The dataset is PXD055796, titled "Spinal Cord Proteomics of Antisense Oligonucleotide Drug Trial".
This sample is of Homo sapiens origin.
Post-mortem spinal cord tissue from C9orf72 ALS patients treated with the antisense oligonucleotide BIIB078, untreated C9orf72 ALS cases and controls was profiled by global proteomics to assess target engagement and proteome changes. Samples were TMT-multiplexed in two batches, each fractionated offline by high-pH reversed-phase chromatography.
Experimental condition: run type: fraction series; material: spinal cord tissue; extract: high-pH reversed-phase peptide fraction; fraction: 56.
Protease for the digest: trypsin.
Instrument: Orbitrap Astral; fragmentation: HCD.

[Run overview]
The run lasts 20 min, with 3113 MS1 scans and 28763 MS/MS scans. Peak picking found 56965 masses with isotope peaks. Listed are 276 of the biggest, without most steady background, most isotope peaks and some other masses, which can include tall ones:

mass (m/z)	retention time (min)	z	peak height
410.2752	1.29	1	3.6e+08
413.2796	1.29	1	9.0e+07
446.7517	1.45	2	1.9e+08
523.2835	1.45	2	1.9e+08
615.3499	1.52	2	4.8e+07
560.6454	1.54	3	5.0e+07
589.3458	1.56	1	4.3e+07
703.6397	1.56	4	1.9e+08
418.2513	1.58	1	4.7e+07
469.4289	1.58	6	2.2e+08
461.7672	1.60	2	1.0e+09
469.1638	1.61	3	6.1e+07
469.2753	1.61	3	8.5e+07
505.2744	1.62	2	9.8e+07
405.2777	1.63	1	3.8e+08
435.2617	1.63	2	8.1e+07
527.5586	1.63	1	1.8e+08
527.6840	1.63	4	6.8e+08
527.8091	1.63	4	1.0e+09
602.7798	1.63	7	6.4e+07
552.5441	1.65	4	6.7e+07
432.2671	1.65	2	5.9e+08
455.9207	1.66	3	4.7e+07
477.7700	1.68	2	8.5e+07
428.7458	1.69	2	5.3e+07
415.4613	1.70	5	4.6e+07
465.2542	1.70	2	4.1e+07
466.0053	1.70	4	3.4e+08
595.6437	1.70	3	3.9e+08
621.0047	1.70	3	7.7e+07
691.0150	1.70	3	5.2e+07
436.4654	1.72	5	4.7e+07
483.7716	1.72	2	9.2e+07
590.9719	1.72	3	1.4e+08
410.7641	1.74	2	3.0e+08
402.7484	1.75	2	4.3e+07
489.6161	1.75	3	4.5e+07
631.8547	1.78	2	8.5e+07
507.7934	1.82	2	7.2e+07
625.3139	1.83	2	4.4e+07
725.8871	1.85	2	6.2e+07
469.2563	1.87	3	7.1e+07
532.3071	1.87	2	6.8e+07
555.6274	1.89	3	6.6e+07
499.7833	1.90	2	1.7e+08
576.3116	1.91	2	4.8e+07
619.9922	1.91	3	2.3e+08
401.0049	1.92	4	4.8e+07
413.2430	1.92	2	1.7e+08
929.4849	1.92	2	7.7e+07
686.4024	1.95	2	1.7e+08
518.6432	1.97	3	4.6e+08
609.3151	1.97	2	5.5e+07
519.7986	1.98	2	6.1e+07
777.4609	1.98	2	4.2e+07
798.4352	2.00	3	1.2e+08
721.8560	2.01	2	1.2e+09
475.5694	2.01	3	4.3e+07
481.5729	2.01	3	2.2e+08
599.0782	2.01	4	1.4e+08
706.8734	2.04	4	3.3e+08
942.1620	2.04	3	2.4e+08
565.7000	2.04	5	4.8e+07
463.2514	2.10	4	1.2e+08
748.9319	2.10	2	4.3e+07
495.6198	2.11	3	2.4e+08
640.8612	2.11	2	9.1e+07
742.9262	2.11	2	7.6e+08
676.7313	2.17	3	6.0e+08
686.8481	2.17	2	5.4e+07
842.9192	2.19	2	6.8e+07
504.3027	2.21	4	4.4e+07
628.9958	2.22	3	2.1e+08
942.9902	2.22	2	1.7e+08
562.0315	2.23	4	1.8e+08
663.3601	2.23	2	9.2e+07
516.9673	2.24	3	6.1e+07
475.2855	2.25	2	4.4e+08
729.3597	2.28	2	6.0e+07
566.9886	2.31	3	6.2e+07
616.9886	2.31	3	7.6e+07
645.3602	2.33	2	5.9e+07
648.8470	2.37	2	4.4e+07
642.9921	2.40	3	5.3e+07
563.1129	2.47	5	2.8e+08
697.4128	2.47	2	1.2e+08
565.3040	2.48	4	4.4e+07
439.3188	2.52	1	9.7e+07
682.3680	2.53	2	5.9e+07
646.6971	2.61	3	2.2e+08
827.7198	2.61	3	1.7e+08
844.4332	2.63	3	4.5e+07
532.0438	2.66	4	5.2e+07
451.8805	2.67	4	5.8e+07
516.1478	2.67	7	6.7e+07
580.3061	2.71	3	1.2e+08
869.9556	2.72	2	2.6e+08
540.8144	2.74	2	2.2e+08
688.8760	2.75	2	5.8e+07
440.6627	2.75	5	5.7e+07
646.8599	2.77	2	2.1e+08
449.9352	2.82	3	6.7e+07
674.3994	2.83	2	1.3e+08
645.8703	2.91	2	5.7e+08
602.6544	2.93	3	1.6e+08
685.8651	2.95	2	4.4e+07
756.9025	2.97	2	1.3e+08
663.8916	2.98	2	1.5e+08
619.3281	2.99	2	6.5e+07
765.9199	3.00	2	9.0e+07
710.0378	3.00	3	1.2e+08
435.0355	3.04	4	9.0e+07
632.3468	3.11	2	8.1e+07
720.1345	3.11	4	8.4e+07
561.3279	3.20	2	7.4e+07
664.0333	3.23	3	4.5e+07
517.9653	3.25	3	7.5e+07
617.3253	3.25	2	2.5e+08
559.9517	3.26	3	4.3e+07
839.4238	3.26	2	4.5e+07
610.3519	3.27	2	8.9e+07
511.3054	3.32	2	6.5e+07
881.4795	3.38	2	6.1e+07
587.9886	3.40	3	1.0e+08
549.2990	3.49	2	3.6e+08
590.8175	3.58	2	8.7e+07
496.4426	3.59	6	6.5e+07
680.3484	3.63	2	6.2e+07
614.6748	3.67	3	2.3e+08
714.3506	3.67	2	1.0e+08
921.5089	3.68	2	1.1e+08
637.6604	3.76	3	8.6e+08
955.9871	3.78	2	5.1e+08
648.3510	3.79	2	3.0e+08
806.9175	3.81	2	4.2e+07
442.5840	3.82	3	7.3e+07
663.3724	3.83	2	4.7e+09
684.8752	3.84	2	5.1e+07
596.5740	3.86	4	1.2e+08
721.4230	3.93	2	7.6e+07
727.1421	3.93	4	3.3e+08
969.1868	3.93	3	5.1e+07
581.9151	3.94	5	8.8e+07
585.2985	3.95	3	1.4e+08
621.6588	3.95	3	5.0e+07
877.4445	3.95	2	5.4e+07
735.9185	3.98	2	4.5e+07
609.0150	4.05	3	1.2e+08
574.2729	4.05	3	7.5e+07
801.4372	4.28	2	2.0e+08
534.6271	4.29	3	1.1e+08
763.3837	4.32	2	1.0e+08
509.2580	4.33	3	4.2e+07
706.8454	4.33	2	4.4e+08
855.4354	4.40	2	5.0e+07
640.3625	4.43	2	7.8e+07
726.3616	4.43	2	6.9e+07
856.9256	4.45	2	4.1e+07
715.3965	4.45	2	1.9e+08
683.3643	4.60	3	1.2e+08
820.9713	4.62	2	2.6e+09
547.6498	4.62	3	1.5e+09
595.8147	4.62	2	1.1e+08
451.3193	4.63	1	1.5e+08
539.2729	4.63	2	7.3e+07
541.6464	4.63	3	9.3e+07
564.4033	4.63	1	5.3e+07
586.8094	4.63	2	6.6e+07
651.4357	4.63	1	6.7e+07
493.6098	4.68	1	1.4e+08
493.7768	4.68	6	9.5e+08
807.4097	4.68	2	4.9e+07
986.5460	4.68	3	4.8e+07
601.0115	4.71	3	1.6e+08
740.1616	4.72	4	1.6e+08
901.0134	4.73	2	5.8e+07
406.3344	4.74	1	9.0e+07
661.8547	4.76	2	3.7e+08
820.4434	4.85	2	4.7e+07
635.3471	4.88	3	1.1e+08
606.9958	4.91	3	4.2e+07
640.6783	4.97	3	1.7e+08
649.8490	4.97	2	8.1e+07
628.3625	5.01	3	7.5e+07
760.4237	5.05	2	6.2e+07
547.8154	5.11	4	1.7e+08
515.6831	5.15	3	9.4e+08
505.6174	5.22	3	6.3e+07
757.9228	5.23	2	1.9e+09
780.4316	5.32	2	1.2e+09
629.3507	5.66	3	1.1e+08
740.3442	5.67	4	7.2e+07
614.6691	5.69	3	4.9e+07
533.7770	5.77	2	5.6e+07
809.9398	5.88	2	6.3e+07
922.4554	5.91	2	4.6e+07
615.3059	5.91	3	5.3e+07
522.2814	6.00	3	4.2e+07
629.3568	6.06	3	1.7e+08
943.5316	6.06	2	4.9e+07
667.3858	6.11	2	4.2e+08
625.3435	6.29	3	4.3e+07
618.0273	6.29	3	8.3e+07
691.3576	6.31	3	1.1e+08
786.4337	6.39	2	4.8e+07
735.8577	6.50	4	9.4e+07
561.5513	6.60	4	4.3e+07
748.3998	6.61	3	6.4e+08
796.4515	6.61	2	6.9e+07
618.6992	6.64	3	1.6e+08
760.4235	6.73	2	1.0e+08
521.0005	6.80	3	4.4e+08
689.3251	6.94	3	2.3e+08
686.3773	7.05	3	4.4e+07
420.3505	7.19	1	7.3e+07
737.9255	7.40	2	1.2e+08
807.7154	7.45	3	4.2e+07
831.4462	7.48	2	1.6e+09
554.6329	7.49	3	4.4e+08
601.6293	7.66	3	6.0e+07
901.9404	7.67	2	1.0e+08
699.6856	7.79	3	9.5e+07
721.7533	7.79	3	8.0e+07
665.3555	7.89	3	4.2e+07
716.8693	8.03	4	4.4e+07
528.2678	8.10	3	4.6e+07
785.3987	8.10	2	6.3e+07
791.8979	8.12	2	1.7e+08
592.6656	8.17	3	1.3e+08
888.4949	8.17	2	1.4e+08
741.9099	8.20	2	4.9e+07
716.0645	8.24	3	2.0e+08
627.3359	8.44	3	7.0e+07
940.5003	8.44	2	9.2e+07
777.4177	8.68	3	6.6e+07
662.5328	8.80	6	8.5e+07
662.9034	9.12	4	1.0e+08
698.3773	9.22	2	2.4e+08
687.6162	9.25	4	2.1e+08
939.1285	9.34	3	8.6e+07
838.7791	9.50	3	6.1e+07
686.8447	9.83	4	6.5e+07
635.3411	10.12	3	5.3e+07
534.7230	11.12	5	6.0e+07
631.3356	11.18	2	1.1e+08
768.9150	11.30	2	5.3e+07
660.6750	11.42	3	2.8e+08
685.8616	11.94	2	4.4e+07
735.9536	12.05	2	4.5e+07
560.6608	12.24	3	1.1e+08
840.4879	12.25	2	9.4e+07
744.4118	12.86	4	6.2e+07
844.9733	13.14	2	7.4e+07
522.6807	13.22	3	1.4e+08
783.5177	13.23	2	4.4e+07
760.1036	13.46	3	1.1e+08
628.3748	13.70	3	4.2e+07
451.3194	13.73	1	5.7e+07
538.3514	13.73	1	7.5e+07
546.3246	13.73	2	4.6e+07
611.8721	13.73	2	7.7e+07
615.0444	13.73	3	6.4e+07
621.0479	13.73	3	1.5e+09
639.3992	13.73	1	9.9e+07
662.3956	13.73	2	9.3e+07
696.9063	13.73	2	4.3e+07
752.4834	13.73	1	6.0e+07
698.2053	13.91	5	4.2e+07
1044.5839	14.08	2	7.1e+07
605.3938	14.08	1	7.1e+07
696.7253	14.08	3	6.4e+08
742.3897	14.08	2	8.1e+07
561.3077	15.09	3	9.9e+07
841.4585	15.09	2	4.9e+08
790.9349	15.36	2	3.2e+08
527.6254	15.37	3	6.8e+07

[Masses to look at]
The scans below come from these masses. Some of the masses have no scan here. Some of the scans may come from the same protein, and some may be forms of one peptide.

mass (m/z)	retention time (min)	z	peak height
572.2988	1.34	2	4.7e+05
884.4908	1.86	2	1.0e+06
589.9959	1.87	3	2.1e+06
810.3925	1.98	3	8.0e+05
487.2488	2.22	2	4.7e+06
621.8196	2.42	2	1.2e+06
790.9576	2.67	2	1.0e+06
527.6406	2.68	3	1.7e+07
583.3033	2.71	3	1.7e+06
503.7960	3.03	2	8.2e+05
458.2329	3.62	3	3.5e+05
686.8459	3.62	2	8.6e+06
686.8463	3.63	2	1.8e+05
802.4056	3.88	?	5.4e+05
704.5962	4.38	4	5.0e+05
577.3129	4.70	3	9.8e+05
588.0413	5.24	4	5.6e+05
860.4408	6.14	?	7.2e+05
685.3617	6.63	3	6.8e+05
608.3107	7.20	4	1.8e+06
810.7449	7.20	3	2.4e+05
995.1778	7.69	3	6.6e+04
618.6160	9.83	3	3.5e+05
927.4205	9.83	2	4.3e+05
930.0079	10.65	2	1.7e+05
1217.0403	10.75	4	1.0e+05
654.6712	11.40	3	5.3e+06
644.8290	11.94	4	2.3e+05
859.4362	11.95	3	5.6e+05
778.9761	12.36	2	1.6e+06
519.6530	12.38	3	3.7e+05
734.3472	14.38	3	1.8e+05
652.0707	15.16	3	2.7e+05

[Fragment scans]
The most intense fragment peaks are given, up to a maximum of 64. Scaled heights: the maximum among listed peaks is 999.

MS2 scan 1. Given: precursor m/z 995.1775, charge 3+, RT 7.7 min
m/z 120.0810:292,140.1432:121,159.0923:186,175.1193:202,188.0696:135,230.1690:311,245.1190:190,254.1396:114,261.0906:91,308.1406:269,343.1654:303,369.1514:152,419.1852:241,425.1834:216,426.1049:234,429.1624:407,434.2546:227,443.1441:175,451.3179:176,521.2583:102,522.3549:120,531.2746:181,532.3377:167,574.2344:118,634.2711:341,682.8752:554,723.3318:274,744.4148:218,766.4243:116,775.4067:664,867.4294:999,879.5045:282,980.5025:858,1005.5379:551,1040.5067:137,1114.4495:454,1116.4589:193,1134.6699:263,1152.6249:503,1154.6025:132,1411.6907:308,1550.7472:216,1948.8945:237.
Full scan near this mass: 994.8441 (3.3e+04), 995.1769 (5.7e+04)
Assignments: {"451.3179": "y1", "522.3549": "y2", "744.4148": "b4", "766.4243": "y4", "867.4294": "b12²⁺", "879.5045": "y5"}
Best candidate: [+304.2071]-DPVQC[+57.0215]SRDVVIC[+57.0215]PDASLEDAK[+304.2071] picked at isotope +1
Confidence: high
Other candidates: none
Protein: Parkinson disease protein 7 (PARK7, Q99497)

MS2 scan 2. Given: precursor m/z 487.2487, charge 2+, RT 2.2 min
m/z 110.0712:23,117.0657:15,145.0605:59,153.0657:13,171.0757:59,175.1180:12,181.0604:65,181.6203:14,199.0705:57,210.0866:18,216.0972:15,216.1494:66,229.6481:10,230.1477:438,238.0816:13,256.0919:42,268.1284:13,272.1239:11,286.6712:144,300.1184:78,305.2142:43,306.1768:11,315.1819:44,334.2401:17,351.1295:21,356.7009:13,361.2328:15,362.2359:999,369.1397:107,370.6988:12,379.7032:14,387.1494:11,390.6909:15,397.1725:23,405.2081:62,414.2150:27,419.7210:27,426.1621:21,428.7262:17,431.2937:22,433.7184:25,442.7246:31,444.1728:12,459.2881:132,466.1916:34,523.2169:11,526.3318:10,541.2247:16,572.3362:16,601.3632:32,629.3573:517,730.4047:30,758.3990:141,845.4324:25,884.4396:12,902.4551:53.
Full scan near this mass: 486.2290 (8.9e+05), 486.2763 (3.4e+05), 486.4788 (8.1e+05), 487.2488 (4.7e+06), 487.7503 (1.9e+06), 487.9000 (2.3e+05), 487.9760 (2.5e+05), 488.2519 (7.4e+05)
Assignments: none made
Best candidate: not identified

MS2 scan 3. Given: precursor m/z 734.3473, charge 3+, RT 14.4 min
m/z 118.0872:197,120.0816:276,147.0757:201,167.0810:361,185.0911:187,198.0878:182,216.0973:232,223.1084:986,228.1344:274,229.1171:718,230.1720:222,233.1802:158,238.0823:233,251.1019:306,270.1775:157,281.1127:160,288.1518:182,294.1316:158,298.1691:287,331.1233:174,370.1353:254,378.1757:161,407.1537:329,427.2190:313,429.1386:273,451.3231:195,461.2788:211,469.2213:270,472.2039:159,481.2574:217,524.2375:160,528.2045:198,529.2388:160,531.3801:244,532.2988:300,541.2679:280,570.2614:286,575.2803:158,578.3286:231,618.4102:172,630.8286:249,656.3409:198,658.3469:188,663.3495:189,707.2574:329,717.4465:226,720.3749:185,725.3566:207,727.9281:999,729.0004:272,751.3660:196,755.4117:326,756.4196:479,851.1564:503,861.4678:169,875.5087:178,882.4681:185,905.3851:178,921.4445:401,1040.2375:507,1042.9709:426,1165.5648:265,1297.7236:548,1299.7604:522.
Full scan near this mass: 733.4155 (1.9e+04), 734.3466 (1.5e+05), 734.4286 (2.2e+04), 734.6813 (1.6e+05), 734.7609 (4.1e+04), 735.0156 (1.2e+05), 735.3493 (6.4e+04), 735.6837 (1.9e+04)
Assignments: none made
Best candidate: no reliable match

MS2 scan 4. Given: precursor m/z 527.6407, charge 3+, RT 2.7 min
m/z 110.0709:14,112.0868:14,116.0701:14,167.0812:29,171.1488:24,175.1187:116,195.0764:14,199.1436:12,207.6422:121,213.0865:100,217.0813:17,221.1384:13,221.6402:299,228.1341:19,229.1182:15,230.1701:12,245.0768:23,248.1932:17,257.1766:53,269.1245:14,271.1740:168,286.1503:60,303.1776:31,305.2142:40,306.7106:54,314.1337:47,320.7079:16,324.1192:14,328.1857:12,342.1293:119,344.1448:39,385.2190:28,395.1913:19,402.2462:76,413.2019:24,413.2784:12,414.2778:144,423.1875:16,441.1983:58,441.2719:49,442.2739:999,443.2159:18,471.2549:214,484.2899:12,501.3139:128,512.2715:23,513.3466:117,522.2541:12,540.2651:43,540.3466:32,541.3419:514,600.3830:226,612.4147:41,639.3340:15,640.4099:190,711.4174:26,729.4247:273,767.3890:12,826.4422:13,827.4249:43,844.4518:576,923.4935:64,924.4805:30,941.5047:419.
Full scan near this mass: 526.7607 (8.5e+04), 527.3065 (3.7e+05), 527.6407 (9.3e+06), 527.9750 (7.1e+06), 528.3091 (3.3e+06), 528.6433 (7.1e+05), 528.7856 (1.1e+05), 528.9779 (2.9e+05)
Assignments: {"110.0709": "immonium H", "112.0868": "immonium R-NH3", "171.1488": "internal-VV-CO", "175.1187": "y1", "199.1436": "internal-VV", "213.0865": "internal-PN[+0.9840]", "217.0813": "internal-N[+0.9840]E-CO", "221.6402": "b1²⁺", "228.1341": "internal-VQ", "229.1182": "internal-EV", "245.0768": "internal-N[+0.9840]E", "271.1740": "b2²⁺", "286.1503": "y2-NH3", "303.1776": "y2", "305.2142": "whole tag", "320.7079": "b3²⁺", "324.1192": "internal-PN[+0.9840]E-H2O", "328.1857": "internal-EVV", "342.1293": "internal-PN[+0.9840]E", "344.1448": "internal-N[+0.9840]EV", "385.2190": "y3-NH3", "402.2462": "y3", "414.2778": "a1", "441.1983": "internal-VPN[+0.9840]E", "442.2739": "b1", "443.2159": "internal-N[+0.9840]EVV", "471.2549": "y8²⁺", "484.2899": "y4-NH3", "501.3139": "y4", "512.2715": "y9-NH3²⁺", "513.3466": "a2", "540.2651": "internal-PN[+0.9840]EVV", "541.3419": "b2", "600.3830": "y5", "612.4147": "a3", "639.3340": "internal-PN[+0.9840]EVVV", "640.4099": "b3", "711.4174": "y6-H2O", "729.4247": "y6", "826.4422": "y7-H2O", "827.4249": "y7-NH3", "844.4518": "y7", "923.4935": "y8-H2O", "924.4805": "y8-NH3", "941.5047": "y8"}
Best candidate: [+304.2071]-HVVPN[+0.9840]EVVVQR
Confidence: very high
Other candidates: none
Protein: Gelsolin (GSN, P06396)

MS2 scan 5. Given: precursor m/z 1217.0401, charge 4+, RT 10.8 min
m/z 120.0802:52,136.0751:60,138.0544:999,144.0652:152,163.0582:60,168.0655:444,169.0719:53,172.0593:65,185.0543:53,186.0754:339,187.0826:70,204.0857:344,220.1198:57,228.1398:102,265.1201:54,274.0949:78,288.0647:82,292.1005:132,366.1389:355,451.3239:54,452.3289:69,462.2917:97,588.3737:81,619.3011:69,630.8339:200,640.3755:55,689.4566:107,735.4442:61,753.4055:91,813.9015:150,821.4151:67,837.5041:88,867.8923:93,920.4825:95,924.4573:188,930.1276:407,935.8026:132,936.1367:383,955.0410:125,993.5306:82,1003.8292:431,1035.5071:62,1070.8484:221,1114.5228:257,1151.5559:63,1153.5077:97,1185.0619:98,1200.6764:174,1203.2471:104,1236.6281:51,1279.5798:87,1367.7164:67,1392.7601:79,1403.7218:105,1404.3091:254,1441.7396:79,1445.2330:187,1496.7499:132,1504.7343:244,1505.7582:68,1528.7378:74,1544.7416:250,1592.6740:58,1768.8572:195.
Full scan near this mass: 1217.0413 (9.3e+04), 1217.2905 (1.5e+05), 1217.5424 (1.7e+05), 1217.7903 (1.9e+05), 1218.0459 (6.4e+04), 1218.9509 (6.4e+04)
Assignments: {"120.0802": "immonium F", "136.0751": "immonium Y", "138.0544": "HexNAc fragment oxonium", "144.0652": "HexNAc fragment oxonium", "168.0655": "HexNAc-2H2O oxonium", "186.0754": "HexNAc-H2O oxonium", "204.0857": "HexNAc oxonium", "265.1201": "internal-TY", "274.0949": "NeuAc-H2O oxonium", "292.1005": "NeuAc oxonium", "366.1389": "HexHexNAc oxonium", "451.3239": "y1", "588.3737": "y2", "630.8339": "y8-H2O²⁺", "735.4442": "y3", "821.4151": "b4", "920.4825": "b5", "935.8026": "Y0³⁺", "936.1367": "Y0³⁺ isotope", "1035.5071": "b6", "1185.0619": "y17-NH3²⁺", "1441.7396": "y9", "1504.7343": "Y1²⁺"}
Best candidate: [+304.2071]-DQC[+57.0215]IVDDITYNVNDTFHK[+304.2071] carrying about 2060 Da of N-glycan of unsettled composition
Confidence: high
Other candidates: none
Protein: Fibronectin (FN1, P02751)

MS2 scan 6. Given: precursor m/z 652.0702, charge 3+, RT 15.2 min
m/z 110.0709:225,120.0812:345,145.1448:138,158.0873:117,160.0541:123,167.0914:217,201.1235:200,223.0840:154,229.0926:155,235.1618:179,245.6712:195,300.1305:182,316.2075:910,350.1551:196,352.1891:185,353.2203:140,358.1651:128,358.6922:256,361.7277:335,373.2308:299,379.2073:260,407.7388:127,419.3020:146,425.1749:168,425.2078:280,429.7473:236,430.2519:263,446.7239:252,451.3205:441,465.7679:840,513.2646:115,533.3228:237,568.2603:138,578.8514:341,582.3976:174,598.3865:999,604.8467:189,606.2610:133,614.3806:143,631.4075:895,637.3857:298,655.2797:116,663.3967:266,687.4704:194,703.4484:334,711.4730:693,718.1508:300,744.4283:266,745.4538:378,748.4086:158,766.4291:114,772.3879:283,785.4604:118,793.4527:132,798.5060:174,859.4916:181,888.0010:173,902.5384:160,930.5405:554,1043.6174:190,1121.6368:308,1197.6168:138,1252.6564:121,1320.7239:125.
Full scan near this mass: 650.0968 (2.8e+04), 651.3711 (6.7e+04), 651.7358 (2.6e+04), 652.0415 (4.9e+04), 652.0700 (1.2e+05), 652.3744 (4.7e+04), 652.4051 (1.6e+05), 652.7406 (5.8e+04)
Assignments: {"120.0812": "immonium F", "300.1305": "internal-NNA", "451.3205": "y1", "598.3865": "y2", "614.3806": "b3-NH3", "631.4075": "b3", "711.4730": "y3", "745.4538": "b4", "798.5060": "y4", "859.4916": "b5", "902.5384": "a6", "930.5405": "b6", "1043.6174": "b7"}
Best candidate: [+304.2071]-NLVNNALLSIFK[+304.2071]
Confidence: very high
Other candidates: none
Protein: Apoptosis inhibitor 5 (API5, Q9BZZ5)

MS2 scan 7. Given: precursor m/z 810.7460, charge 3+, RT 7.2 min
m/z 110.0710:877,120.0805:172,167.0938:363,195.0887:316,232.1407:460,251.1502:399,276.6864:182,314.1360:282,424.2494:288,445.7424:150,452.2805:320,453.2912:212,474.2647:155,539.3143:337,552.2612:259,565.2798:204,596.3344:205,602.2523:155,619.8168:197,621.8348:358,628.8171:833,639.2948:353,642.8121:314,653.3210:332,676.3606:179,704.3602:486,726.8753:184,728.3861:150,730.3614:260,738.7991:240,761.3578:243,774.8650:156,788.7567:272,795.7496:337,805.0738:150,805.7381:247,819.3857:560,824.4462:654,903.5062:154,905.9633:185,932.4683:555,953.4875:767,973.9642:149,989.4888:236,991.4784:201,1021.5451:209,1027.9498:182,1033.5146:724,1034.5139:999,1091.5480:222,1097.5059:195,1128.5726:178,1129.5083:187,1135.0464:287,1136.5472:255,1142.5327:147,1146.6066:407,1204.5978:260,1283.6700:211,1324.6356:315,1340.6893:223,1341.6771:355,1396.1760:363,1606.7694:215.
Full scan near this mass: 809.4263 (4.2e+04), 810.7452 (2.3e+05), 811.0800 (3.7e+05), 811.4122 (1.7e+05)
Assignments: {"110.0710": "immonium H", "120.0805": "immonium F", "167.0938": "internal-HG-CO", "195.0887": "internal-HG", "232.1407": "y2", "251.1502": "internal-HL", "452.2805": "b1", "474.2647": "y4", "539.3143": "b2", "565.2798": "b8-H2O²⁺", "596.3344": "b3", "642.8121": "b9²⁺", "704.3602": "y6", "730.3614": "y13-H2O²⁺", "805.0738": "parent-NH3³⁺", "819.3857": "y7", "824.4462": "b5", "932.4683": "y8", "953.4875": "b6", "1033.5146": "y9", "1128.5726": "b18²⁺", "1146.6066": "y10", "1283.6700": "y11", "1340.6893": "y12", "1606.7694": "y14"}
Best candidate: [+304.2071]-FSGIDEHGHLTIDTELEGR
Confidence: very high
Other candidates: none
Protein: Nidogen-1 (NID1, P14543)

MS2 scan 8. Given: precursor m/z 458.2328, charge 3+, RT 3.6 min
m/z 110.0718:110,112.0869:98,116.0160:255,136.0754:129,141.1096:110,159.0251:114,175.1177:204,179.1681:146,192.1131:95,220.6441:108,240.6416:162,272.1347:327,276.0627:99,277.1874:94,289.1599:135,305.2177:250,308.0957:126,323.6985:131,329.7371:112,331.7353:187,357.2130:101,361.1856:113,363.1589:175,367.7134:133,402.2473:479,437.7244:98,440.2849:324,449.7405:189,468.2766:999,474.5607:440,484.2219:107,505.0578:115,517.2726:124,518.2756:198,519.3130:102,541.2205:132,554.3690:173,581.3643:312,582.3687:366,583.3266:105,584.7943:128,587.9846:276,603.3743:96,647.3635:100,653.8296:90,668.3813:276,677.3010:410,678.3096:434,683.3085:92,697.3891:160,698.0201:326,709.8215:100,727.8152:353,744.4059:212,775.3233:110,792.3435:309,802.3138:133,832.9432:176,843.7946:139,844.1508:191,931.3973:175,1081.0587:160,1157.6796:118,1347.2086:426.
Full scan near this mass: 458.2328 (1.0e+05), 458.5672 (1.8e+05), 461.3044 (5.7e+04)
Assignments: {"112.0869": "immonium R-NH3", "136.0754": "immonium Y", "175.1177": "y1", "272.1347": "y2-NH3", "289.1599": "y2", "402.2473": "y3", "440.2849": "a1", "468.2766": "b1", "517.2726": "y4", "581.3643": "b2", "668.3813": "a3", "677.3010": "y5", "792.3435": "y6"}
Best candidate: [+304.2071]-YIDC[+57.0215]DLNR
Confidence: very high
Other candidates: none
Protein: Aspartoacylase (ASPA, P45381)

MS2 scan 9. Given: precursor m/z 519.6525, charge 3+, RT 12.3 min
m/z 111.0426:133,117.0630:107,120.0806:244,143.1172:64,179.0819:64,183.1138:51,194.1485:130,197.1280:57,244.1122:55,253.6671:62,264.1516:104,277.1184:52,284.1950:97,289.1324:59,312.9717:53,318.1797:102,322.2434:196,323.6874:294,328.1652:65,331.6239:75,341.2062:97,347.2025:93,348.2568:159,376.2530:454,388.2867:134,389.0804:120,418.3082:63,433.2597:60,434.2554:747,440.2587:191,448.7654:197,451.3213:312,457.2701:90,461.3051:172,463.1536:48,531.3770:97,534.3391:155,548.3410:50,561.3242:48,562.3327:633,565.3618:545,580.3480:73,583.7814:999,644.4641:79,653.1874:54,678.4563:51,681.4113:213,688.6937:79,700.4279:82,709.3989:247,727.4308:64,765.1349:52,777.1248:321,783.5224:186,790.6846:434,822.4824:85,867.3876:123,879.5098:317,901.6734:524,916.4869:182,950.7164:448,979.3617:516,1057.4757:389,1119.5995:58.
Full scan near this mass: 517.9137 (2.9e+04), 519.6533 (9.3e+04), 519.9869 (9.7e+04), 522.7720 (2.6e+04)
Assignments: {"120.0806": "immonium F", "318.1797": "internal-FLG", "348.2568": "a1", "376.2530": "b1", "451.3213": "y1", "534.3391": "a2", "548.3410": "y2-NH3", "562.3327": "b2", "565.3618": "y2", "678.4563": "y3", "681.4113": "a3", "709.3989": "b3", "822.4824": "b4", "879.5098": "b5"}
Best candidate: [+304.2071]-AWFLGLNK[+304.2071]
Confidence: very high
Other candidates: none
Protein: Fibroblast growth factor 14 (FGF14, Q92915) (or a close relative)

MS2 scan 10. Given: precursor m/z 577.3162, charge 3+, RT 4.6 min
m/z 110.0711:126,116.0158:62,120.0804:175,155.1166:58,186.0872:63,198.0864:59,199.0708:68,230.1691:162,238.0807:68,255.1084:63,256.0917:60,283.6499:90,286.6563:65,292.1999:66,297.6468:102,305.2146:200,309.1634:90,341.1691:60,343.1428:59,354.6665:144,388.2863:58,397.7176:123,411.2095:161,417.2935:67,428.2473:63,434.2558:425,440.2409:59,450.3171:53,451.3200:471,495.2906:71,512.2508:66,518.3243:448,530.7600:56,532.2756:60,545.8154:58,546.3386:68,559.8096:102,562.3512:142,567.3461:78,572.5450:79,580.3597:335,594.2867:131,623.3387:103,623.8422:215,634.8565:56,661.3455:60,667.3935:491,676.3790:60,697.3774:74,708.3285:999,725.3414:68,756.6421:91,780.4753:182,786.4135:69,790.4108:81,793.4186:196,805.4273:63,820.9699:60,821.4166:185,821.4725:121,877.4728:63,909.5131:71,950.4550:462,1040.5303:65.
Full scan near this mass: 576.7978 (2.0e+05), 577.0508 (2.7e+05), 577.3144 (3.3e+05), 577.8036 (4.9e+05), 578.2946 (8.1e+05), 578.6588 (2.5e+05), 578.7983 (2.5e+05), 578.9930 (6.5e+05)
Assignments: {"305.2146": "whole tag", "434.2558": "b1", "451.3200": "y1", "562.3512": "y2-H2O", "580.3597": "y2", "594.2867": "b2", "667.3935": "y3", "708.3285": "b3", "780.4753": "y4", "793.4186": "a4", "821.4166": "b4", "909.5131": "y5", "950.4550": "b5"}
Best candidate: [+304.2071]-EC[+57.0215]NLELSEK[+304.2071]
Confidence: very high
Other candidates: none
Protein: Myomegalin (PDE4DIP, Q5VU43)

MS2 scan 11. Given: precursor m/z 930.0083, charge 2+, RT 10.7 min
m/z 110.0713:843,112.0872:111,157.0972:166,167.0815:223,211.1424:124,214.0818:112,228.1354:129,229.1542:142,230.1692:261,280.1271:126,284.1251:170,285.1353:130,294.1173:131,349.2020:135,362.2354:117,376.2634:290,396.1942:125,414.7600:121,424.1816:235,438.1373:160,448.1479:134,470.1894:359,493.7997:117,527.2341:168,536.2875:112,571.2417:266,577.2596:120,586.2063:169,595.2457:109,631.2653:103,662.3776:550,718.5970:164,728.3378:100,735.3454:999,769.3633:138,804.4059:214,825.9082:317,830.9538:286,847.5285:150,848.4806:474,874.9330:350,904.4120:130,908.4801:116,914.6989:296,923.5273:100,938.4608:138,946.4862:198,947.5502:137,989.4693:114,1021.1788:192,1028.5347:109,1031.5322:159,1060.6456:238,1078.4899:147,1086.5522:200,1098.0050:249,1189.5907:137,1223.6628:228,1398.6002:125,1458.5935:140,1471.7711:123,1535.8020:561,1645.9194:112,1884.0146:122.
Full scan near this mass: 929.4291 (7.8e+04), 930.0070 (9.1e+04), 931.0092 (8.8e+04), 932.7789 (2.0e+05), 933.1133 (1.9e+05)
Assignments: {"211.1424": "y2-H2O", "229.1542": "y2", "662.3776": "b3", "848.4806": "b5", "947.5502": "b6", "1060.6456": "b7"}
Best candidate: [+304.2071]-QTQVSVLPEGGETPL
Confidence: very low
Other candidates: none
Protein: Gelsolin (GSN, P06396), if the peptide is right

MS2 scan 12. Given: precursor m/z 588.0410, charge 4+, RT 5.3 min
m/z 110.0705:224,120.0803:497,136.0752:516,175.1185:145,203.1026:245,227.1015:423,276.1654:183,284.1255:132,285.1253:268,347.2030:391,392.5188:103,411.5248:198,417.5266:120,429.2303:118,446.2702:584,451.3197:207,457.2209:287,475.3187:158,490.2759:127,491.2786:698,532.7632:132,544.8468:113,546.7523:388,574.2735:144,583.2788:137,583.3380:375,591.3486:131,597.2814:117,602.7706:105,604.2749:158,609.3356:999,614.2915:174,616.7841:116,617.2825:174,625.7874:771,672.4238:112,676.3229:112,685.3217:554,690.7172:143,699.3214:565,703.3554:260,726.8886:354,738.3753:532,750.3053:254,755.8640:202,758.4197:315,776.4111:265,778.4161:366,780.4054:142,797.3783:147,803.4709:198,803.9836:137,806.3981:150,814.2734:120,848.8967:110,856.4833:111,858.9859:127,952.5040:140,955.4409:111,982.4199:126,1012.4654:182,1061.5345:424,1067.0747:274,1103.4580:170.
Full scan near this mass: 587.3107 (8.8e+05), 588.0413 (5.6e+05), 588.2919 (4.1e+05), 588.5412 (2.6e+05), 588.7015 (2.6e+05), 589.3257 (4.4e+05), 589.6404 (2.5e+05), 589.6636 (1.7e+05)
Assignments: {"110.0705": "immonium H", "120.0803": "immonium F", "136.0752": "immonium Y", "175.1185": "y1", "276.1654": "y2", "347.2030": "y3", "417.5266": "b9³⁺", "446.2702": "y4", "491.2786": "b2", "546.7523": "b7²⁺", "597.2814": "b8²⁺", "609.3356": "y5", "616.7841": "b9-H2O²⁺", "617.2825": "b9-H2O²⁺ isotope", "625.7874": "b9²⁺", "699.3214": "b10²⁺", "703.3554": "b4", "738.3753": "y6", "755.8640": "b11²⁺", "797.3783": "b12-H2O²⁺", "952.5040": "y8", "955.4409": "b6"}
Best candidate: [+304.2071]-ADPDHDHTGFLTEYVATR
Confidence: very high
Other candidates: none
Protein: Mitogen-activated protein kinase 1 (MAPK1, P28482)

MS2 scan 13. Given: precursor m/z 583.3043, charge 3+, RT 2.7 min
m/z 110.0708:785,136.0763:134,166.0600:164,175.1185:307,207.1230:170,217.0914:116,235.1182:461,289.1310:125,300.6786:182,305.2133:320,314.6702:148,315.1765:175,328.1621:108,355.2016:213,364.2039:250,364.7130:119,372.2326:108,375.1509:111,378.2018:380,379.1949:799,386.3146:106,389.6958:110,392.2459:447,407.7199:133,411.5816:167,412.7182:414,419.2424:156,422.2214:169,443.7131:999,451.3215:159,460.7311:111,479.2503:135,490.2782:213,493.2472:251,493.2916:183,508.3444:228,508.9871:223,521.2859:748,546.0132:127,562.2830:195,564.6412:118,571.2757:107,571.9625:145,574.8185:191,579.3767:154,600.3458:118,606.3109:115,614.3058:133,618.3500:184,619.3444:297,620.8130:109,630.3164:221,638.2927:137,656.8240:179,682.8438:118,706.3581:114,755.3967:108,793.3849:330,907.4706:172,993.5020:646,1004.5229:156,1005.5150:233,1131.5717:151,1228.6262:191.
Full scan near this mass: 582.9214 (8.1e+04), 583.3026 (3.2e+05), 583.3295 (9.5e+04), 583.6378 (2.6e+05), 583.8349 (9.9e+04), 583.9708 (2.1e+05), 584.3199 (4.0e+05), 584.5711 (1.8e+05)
Assignments: {"110.0708": "immonium H", "175.1185": "y1", "289.1310": "y2-NH3", "305.2133": "whole tag", "375.1509": "internal-SSEA", "378.2018": "b4²⁺", "392.2459": "b1", "412.7182": "b5-H2O²⁺", "419.2424": "y3", "490.2782": "y4", "493.2916": "a2", "521.2859": "b2", "614.3058": "y11²⁺", "618.3500": "b3", "620.8130": "b9-H2O²⁺", "706.3581": "y6", "755.3967": "b4", "793.3849": "y7", "993.5020": "y9"}
Best candidate: [+304.2071]-SEPHSLSSEALMR
Confidence: very high
Other candidates: none
Protein: Diablo IAP-binding mitochondrial protein (DIABLO, Q9NR28)

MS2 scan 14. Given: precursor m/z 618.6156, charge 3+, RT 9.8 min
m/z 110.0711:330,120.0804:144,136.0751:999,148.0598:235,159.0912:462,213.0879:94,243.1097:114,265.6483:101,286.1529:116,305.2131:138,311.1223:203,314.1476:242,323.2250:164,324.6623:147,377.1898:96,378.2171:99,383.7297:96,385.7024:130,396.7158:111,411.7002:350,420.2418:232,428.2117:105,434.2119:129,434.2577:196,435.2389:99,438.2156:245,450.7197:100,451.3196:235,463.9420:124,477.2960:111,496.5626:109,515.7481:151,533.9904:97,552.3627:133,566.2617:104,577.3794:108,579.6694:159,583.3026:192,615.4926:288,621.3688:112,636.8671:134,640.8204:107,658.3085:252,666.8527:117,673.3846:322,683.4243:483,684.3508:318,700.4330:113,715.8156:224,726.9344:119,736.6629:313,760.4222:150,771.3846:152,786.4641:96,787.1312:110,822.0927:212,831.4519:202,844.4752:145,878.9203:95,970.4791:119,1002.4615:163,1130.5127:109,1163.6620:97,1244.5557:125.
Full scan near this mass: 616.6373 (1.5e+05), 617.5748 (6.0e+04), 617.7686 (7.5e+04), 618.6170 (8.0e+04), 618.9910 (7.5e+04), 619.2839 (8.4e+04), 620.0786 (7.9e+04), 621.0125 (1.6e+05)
Assignments: {"136.0751": "immonium Y", "148.0598": "y1", "159.0912": "immonium W", "305.2131": "whole tag", "311.1223": "y2", "314.1476": "internal-AQN", "420.2418": "b1", "583.3026": "b2", "684.3508": "b3", "771.3846": "b4", "1002.4615": "b6", "1130.5127": "b7", "1244.5557": "b8"}
Best candidate: [+304.2071]-DYTSC[+57.0215]AQNWIYE
Confidence: very high
Other candidates: none
Protein: Nucleoside diphosphate kinase A (NME1, P15531)

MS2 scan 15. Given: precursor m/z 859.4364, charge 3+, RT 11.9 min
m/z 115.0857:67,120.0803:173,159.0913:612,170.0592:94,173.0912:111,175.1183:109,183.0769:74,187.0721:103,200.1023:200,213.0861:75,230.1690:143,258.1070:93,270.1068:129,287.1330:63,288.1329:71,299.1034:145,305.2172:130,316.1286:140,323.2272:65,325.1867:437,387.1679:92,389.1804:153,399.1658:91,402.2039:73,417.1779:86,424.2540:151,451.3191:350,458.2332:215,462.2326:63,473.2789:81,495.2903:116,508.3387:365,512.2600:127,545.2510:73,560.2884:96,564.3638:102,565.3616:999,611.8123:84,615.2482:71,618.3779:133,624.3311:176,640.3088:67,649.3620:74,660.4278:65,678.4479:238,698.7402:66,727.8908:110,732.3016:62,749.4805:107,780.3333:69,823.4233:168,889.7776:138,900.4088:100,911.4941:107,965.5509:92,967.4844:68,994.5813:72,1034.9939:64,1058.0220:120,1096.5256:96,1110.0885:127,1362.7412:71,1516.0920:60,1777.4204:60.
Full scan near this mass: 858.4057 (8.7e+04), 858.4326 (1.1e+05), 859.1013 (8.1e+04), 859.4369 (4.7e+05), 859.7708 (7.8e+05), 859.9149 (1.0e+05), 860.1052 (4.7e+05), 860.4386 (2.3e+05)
Assignments: {"120.0803": "immonium F", "159.0913": "immonium W", "183.0769": "b2-NH3", "200.1023": "b2", "258.1070": "internal-AEG", "270.1068": "internal-PDG", "325.1867": "internal-QPV", "387.1679": "internal-WEA", "417.1779": "internal-PDGF", "424.2540": "internal-PVQV", "451.3191": "y1", "495.2903": "internal-PVQVA", "508.3387": "y2", "565.3616": "y3", "624.3311": "internal-PVQVAE", "678.4479": "y4", "732.3016": "internal-PDGFWE", "749.4805": "y5", "823.4233": "b8", "967.4844": "b10", "1096.5256": "b11"}
Best candidate: AQPVQVAEGSEPDGFWEALGGK[+304.2071]
Confidence: high
Other candidates: none
Protein: Gelsolin (GSN, P06396)

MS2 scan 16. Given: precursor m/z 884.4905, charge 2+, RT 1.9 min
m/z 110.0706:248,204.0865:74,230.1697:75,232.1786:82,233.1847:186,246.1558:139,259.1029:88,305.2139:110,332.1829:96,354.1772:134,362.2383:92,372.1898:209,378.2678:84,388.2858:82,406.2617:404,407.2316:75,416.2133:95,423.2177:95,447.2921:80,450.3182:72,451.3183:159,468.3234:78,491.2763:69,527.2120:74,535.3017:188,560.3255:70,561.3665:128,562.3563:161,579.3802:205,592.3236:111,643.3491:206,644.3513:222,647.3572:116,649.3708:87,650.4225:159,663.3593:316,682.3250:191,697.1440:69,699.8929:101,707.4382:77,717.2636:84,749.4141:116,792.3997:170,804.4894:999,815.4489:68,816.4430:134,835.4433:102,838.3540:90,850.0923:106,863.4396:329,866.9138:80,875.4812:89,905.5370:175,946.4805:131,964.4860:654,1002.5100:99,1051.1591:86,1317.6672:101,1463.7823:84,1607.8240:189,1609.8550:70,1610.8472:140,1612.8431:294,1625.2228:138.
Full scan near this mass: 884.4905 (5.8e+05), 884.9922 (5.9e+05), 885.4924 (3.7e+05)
Assignments: {"305.2139": "whole tag", "354.1772": "internal-PGAQ", "378.2678": "a1", "406.2617": "b1", "451.3183": "y1", "535.3017": "b2", "561.3665": "y2-H2O", "562.3563": "y2-NH3", "579.3802": "y2", "592.3236": "b3", "650.4225": "y3", "663.3593": "b4", "707.4382": "y4", "792.3997": "b5", "804.4894": "y5", "835.4433": "a6", "863.4396": "b6", "875.4812": "parent-H2O²⁺", "905.5370": "y6", "946.4805": "b7-H2O", "964.4860": "b7", "1317.6672": "b11"}
Best candidate: [+304.2071]-TEGAEATPGAQK[+304.2071]
Confidence: very high
Other candidates: none
Protein: Gamma-interferon-inducible protein 16 (IFI16, Q16666)

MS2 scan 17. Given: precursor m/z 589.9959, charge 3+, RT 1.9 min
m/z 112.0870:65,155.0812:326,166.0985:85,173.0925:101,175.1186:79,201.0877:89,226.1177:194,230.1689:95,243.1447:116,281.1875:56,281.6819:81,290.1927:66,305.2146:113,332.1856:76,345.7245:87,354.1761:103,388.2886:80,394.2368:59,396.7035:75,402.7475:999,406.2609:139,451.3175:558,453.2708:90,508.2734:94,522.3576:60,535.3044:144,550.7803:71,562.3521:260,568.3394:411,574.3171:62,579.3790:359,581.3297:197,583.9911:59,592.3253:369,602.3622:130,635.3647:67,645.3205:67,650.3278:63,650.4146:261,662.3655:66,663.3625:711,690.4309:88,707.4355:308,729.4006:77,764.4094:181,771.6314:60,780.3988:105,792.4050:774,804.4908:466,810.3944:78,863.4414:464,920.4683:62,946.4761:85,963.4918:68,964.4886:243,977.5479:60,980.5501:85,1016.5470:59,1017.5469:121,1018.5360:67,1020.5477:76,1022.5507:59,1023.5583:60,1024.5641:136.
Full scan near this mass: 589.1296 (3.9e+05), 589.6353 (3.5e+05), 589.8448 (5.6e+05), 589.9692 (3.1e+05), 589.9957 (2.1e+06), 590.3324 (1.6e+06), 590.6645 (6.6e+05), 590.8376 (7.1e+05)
The same neutral mass as scan 16, in a different charge state and at about the same time. The peaks in common include that scan's b5, b6, b7, y1, y2, y3, y4 and y5.
Assignments: {"155.0812": "internal-PG", "173.0925": "internal-AT", "201.0877": "internal-AE", "226.1177": "internal-PGA", "281.6819": "y2-NH3²⁺", "290.1927": "y2²⁺", "305.2146": "whole tag", "354.1761": "internal-PGAQ", "394.2368": "y5-NH3²⁺", "402.7475": "y5²⁺", "406.2609": "b1", "451.3175": "y1", "453.2708": "y6²⁺", "535.3044": "b2", "562.3521": "y2-NH3", "574.3171": "b3-H2O", "579.3790": "y2", "583.9911": "parent-H2O³⁺", "592.3253": "b3", "635.3647": "a4", "650.4146": "y3", "663.3625": "b4", "707.4355": "y4", "764.4094": "a5", "792.4050": "b5", "804.4908": "y5", "863.4414": "b6", "946.4761": "b7-H2O", "964.4886": "b7"}
Best candidate: [+304.2071]-TEGAEATPGAQK[+304.2071]
Confidence: very high
Other candidates: none
Protein: Gamma-interferon-inducible protein 16 (IFI16, Q16666)

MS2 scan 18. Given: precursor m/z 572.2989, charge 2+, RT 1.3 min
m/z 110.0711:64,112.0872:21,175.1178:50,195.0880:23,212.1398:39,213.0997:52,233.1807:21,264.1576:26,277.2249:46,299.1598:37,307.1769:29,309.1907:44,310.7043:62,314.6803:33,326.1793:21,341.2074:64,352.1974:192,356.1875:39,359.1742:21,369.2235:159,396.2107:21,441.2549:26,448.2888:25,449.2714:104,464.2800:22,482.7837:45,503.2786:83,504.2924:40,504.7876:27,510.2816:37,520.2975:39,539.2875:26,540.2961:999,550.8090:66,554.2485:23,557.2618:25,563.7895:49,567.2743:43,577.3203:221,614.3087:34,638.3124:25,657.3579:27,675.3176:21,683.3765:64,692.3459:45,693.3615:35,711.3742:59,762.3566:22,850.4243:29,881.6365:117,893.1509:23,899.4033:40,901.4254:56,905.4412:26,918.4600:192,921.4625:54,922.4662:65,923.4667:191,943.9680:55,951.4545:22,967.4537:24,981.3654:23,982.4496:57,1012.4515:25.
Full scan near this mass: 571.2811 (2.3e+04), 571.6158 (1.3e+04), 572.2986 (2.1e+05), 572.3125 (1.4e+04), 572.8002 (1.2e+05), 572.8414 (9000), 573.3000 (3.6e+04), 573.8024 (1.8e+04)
Assignments: {"110.0711": "immonium H", "112.0872": "immonium R-NH3", "175.1178": "y1", "352.1974": "y3-NH3", "369.2235": "y3", "503.2786": "b2-CH4SO", "540.2961": "parent-CH4SO²⁺", "563.7895": "parent-NH3²⁺", "567.2743": "b2", "577.3203": "y5", "638.3124": "b3", "675.3176": "y6-NH3", "692.3459": "y6", "711.3742": "b4-CH4SO"}
Best candidate: [+304.2071]-M[+15.9949]DAHPPR
Confidence: very high
Other candidates: none
Protein: Gelsolin (GSN, P06396)

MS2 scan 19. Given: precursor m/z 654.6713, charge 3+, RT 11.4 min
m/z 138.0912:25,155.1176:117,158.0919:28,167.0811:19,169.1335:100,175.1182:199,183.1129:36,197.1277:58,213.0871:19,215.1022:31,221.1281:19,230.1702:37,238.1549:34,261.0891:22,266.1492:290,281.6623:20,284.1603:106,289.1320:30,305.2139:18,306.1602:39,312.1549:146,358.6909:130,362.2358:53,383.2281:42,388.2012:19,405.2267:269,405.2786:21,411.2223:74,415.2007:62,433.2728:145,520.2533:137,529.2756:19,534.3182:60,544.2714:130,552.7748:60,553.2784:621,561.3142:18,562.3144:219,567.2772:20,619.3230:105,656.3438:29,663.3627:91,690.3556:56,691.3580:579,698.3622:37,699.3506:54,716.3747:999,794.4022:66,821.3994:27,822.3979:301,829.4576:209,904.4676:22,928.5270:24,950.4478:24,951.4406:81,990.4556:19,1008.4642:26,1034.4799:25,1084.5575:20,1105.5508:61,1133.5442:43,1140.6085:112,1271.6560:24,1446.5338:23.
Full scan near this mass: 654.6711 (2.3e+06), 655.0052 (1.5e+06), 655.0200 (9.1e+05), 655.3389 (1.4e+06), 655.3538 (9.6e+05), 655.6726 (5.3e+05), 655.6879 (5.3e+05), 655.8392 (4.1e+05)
Assignments: {"155.1176": "internal-T[-18.0106]V-CO", "158.0919": "y1-NH3", "169.1335": "internal-PV-CO", "175.1182": "y1", "183.1129": "internal-T[-18.0106]V", "197.1277": "internal-PV", "213.0871": "internal-ET[-18.0106]", "215.1022": "internal-VD", "261.0891": "internal-EM", "289.1320": "y2-NH3", "305.2139": "whole tag", "306.1602": "y2", "312.1549": "internal-ET[-18.0106]V", "358.6909": "y6²⁺", "362.2358": "b1", "388.2012": "y3-NH3", "405.2267": "y3", "405.2786": "a2", "411.2223": "internal-PVDV", "433.2728": "b2", "520.2533": "y4", "534.3182": "a3", "562.3144": "b3", "619.3230": "y5", "663.3627": "a4", "691.3580": "b4", "698.3622": "y6-H2O", "699.3506": "y6-NH3", "716.3747": "y6", "794.4022": "a5", "822.3979": "b5", "829.4576": "y7", "928.5270": "y8", "951.4406": "b6", "1034.4799": "b7", "1105.5508": "a8", "1133.5442": "b8", "1140.6085": "y10", "1271.6560": "y11"}
Best candidate: [+304.2071]-GAEEMET[-18.0106]VIPVDVMR
Confidence: high
Other candidates: none
Protein: Parkinson disease protein 7 (PARK7, Q99497)

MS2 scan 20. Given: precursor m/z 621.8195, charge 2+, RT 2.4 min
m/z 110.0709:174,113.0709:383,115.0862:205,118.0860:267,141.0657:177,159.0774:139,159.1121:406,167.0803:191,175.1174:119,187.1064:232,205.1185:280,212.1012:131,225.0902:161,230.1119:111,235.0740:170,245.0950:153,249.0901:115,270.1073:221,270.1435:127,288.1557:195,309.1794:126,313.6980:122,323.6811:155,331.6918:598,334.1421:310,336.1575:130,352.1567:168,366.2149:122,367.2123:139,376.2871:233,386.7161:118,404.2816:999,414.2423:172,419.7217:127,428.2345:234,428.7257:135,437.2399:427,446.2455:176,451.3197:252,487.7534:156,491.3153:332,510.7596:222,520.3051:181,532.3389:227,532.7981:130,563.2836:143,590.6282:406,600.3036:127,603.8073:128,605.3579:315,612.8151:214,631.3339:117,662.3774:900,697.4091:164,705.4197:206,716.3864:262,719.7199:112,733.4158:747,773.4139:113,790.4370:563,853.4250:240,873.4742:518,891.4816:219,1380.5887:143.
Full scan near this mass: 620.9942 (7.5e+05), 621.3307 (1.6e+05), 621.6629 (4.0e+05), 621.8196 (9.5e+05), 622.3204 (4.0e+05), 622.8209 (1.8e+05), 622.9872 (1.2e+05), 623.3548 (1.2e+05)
Assignments: {"118.0860": "y1", "141.0657": "internal-GT-H2O", "159.0774": "internal-GT", "187.1064": "y2-H2O", "205.1185": "y2", "212.1012": "internal-AGT-H2O", "230.1119": "internal-AGT", "235.0740": "internal-M[+15.9949]S", "249.0901": "internal-TM[+15.9949]", "288.1557": "y3-CH4SO", "334.1421": "y3-H2O", "352.1567": "y3", "376.2871": "a1", "404.2816": "b1", "491.3153": "b2", "605.3579": "b3", "612.8151": "parent-H2O²⁺", "662.3774": "b4", "705.4197": "a5", "716.3864": "b5-NH3", "733.4158": "b5", "773.4139": "b6-NH3", "790.4370": "b6", "873.4742": "b7-H2O", "891.4816": "b7"}
Best candidate: [+304.2071]-VSNGAGTM[+15.9949]SV
Confidence: very high
Other candidates: none
Protein: Gelsolin (GSN, P06396)

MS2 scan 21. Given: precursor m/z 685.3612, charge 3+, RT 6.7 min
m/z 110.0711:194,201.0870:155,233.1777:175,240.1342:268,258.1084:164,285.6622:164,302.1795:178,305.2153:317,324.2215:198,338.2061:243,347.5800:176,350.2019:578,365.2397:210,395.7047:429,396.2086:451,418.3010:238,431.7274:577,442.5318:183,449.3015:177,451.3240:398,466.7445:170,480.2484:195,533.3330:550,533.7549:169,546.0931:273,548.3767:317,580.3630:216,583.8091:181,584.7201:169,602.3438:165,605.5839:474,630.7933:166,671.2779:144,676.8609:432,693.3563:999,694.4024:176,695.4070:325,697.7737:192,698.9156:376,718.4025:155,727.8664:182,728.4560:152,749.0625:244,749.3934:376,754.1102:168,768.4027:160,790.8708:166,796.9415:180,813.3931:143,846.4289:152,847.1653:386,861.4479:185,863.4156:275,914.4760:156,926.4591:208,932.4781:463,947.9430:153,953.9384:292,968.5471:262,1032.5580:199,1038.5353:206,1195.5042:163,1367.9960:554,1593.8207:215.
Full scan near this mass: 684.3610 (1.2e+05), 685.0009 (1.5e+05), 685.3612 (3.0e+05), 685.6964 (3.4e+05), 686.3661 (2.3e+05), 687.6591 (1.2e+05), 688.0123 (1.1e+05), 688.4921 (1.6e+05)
Assignments: {"240.1342": "internal-PAA", "305.2153": "whole tag", "396.2086": "y4-H2O²⁺", "418.3010": "b1", "451.3240": "y1", "533.3330": "b2", "580.3630": "y2", "693.3563": "b3", "694.4024": "y3", "861.4479": "b5", "914.4760": "b6-H2O", "932.4781": "b6"}
Best candidate: [+304.2071]-LDC[+57.0215]PAAVVDDNEK[+304.2071]
Confidence: very high
Other candidates: none
Protein: Nuclear receptor-interacting protein 3 (NRIP3, Q9NQ35)

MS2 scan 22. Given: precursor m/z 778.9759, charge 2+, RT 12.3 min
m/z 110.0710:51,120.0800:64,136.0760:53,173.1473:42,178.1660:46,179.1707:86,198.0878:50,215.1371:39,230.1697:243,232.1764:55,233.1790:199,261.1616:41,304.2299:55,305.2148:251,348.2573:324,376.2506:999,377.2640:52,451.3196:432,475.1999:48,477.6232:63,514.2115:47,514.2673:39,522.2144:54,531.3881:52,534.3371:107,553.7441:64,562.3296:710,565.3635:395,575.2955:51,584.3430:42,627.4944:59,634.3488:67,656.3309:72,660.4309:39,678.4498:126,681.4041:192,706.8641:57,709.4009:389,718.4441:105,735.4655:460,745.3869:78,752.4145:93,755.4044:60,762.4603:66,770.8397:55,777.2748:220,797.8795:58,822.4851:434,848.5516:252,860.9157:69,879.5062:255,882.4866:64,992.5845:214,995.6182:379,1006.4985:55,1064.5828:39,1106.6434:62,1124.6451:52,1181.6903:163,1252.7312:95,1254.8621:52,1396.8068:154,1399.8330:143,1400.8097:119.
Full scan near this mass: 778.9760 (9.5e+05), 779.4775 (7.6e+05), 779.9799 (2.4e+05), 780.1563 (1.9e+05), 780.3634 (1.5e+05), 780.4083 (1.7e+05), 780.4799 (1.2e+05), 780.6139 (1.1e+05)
Same neutral mass as scan 9, in a different charge state and at about the same time. The peaks in common include scan 9's b1, b2, b3, b4, b5, y1, y2 and y3.
Assignments: {"120.0800": "immonium F", "261.1616": "internal-FL", "305.2148": "whole tag", "348.2573": "a1", "376.2506": "b1", "451.3196": "y1", "534.3371": "a2", "562.3296": "b2", "565.3635": "y2", "660.4309": "y3-H2O", "678.4498": "y3", "681.4041": "a3", "709.4009": "b3", "718.4441": "y4-NH3", "735.4655": "y4", "822.4851": "b4", "848.5516": "y5", "879.5062": "b5", "992.5845": "b6", "995.6182": "y6", "1106.6434": "b7", "1181.6903": "y7"}
Best candidate: [+304.2071]-AWFLGLNK[+304.2071]
Confidence: very high
Other candidates: none
Protein: Fibroblast growth factor 14 (FGF14, Q92915) (or a close relative)

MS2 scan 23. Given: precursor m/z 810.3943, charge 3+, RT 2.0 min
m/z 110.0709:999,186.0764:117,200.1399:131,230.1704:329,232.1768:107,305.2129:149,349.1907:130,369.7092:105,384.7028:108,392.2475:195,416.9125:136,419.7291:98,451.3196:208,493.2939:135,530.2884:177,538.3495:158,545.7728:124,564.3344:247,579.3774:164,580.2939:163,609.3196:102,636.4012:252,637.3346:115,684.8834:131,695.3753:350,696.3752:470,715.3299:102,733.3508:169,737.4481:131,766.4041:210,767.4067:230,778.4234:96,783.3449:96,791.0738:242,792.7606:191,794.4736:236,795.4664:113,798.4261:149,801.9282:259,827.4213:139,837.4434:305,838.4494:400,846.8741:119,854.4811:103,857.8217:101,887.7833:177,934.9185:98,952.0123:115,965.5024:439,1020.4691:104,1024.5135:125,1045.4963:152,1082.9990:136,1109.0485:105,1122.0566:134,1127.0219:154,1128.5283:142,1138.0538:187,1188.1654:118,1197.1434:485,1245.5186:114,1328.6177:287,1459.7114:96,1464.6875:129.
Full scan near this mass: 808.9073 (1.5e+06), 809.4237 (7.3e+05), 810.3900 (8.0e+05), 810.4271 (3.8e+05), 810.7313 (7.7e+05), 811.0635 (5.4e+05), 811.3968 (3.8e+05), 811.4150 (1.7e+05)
Assignments: {"110.0709": "immonium H", "305.2129": "whole tag", "392.2475": "b1", "451.3196": "y1", "493.2939": "b2", "564.3344": "b3", "579.3774": "y2", "580.2939": "b9²⁺", "636.4012": "y3", "695.3753": "b4", "737.4481": "y4", "766.4041": "b5", "794.4736": "y5", "837.4434": "b6", "846.8741": "b14²⁺", "965.5024": "b7", "1024.5135": "y7", "1464.6875": "y11"}
Best candidate: [+304.2071]-STAMAAQHGMDDDGTGQK[+304.2071]
Confidence: very high
Other candidates: none
Protein: Gelsolin (GSN, P06396)

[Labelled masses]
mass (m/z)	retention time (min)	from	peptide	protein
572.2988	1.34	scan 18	[+304.2071]-M[+15.9949]DAHPPR	GSN
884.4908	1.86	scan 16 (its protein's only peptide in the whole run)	[+304.2071]-TEGAEATPGAQK[+304.2071]	IFI16 (rests on one peptide)
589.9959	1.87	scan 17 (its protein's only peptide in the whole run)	[+304.2071]-TEGAEATPGAQK[+304.2071]	IFI16 (rests on one peptide)
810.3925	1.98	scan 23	[+304.2071]-STAMAAQHGMDDDGTGQK[+304.2071]	GSN
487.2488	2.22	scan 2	unknown	-
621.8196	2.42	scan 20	[+304.2071]-VSNGAGTM[+15.9949]SV	GSN
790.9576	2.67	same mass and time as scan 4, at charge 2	[+304.2071]-HVVPN[+0.9840]EVVVQR	GSN
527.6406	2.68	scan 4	[+304.2071]-HVVPN[+0.9840]EVVVQR	GSN
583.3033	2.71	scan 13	[+304.2071]-SEPHSLSSEALMR	DIABLO
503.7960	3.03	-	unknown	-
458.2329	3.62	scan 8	[+304.2071]-YIDC[+57.0215]DLNR	ASPA
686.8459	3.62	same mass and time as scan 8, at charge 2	[+304.2071]-YIDC[+57.0215]DLNR	ASPA
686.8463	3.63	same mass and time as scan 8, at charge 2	[+304.2071]-YIDC[+57.0215]DLNR	ASPA
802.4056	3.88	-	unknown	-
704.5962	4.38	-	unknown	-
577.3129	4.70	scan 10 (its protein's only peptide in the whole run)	[+304.2071]-EC[+57.0215]NLELSEK[+304.2071]	PDE4DIP (rests on one peptide)
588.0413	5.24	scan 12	[+304.2071]-ADPDHDHTGFLTEYVATR	MAPK1
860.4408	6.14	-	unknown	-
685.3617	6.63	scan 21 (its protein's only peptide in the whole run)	[+304.2071]-LDC[+57.0215]PAAVVDDNEK[+304.2071]	NRIP3 (rests on one peptide)
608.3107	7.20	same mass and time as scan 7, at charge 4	[+304.2071]-FSGIDEHGHLTIDTELEGR	NID1
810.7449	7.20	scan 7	[+304.2071]-FSGIDEHGHLTIDTELEGR	NID1
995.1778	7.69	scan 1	[+304.2071]-DPVQC[+57.0215]SRDVVIC[+57.0215]PDASLEDAK[+304.2071] picked at isotope +1	PARK7
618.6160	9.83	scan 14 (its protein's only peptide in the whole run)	[+304.2071]-DYTSC[+57.0215]AQNWIYE	NME1 (rests on one peptide)
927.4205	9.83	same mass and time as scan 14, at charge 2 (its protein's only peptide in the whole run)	[+304.2071]-DYTSC[+57.0215]AQNWIYE	NME1 (rests on one peptide)
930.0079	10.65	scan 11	[+304.2071]-QTQVSVLPEGGETPL (only a guess)	GSN, if the peptide is right
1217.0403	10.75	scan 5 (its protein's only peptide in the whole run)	[+304.2071]-DQC[+57.0215]IVDDITYNVNDTFHK[+304.2071] with an N-glycan of about 2060 Da, composition not settled	FN1 (rests on one peptide)
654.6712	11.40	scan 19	[+304.2071]-GAEEMET[-18.0106]VIPVDVMR	PARK7
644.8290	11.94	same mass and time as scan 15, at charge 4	AQPVQVAEGSEPDGFWEALGGK[+304.2071]	GSN
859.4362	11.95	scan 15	AQPVQVAEGSEPDGFWEALGGK[+304.2071]	GSN
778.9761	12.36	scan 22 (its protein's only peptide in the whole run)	[+304.2071]-AWFLGLNK[+304.2071]	FGF14 (or a close relative) (rests on one peptide)
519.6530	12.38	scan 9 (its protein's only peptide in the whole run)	[+304.2071]-AWFLGLNK[+304.2071]	FGF14 (or a close relative) (rests on one peptide)
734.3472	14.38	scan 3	unknown	-
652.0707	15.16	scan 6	[+304.2071]-NLVNNALLSIFK[+304.2071]	API5

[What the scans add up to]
- Scans 1 and 19: 2 peptides of Parkinson disease protein 7 (PARK7, Q99497). These scans cover residues 13-27 and 42-62 of its 189 residues.
- Scans 4, 15, 18, 20 and 23: 5 peptides of Gelsolin (GSN, P06396). These scans cover residues 178-188, 303-312, 430-447, 627-648 and 662-668 of its 782 residues. Scan 11 may belong here too.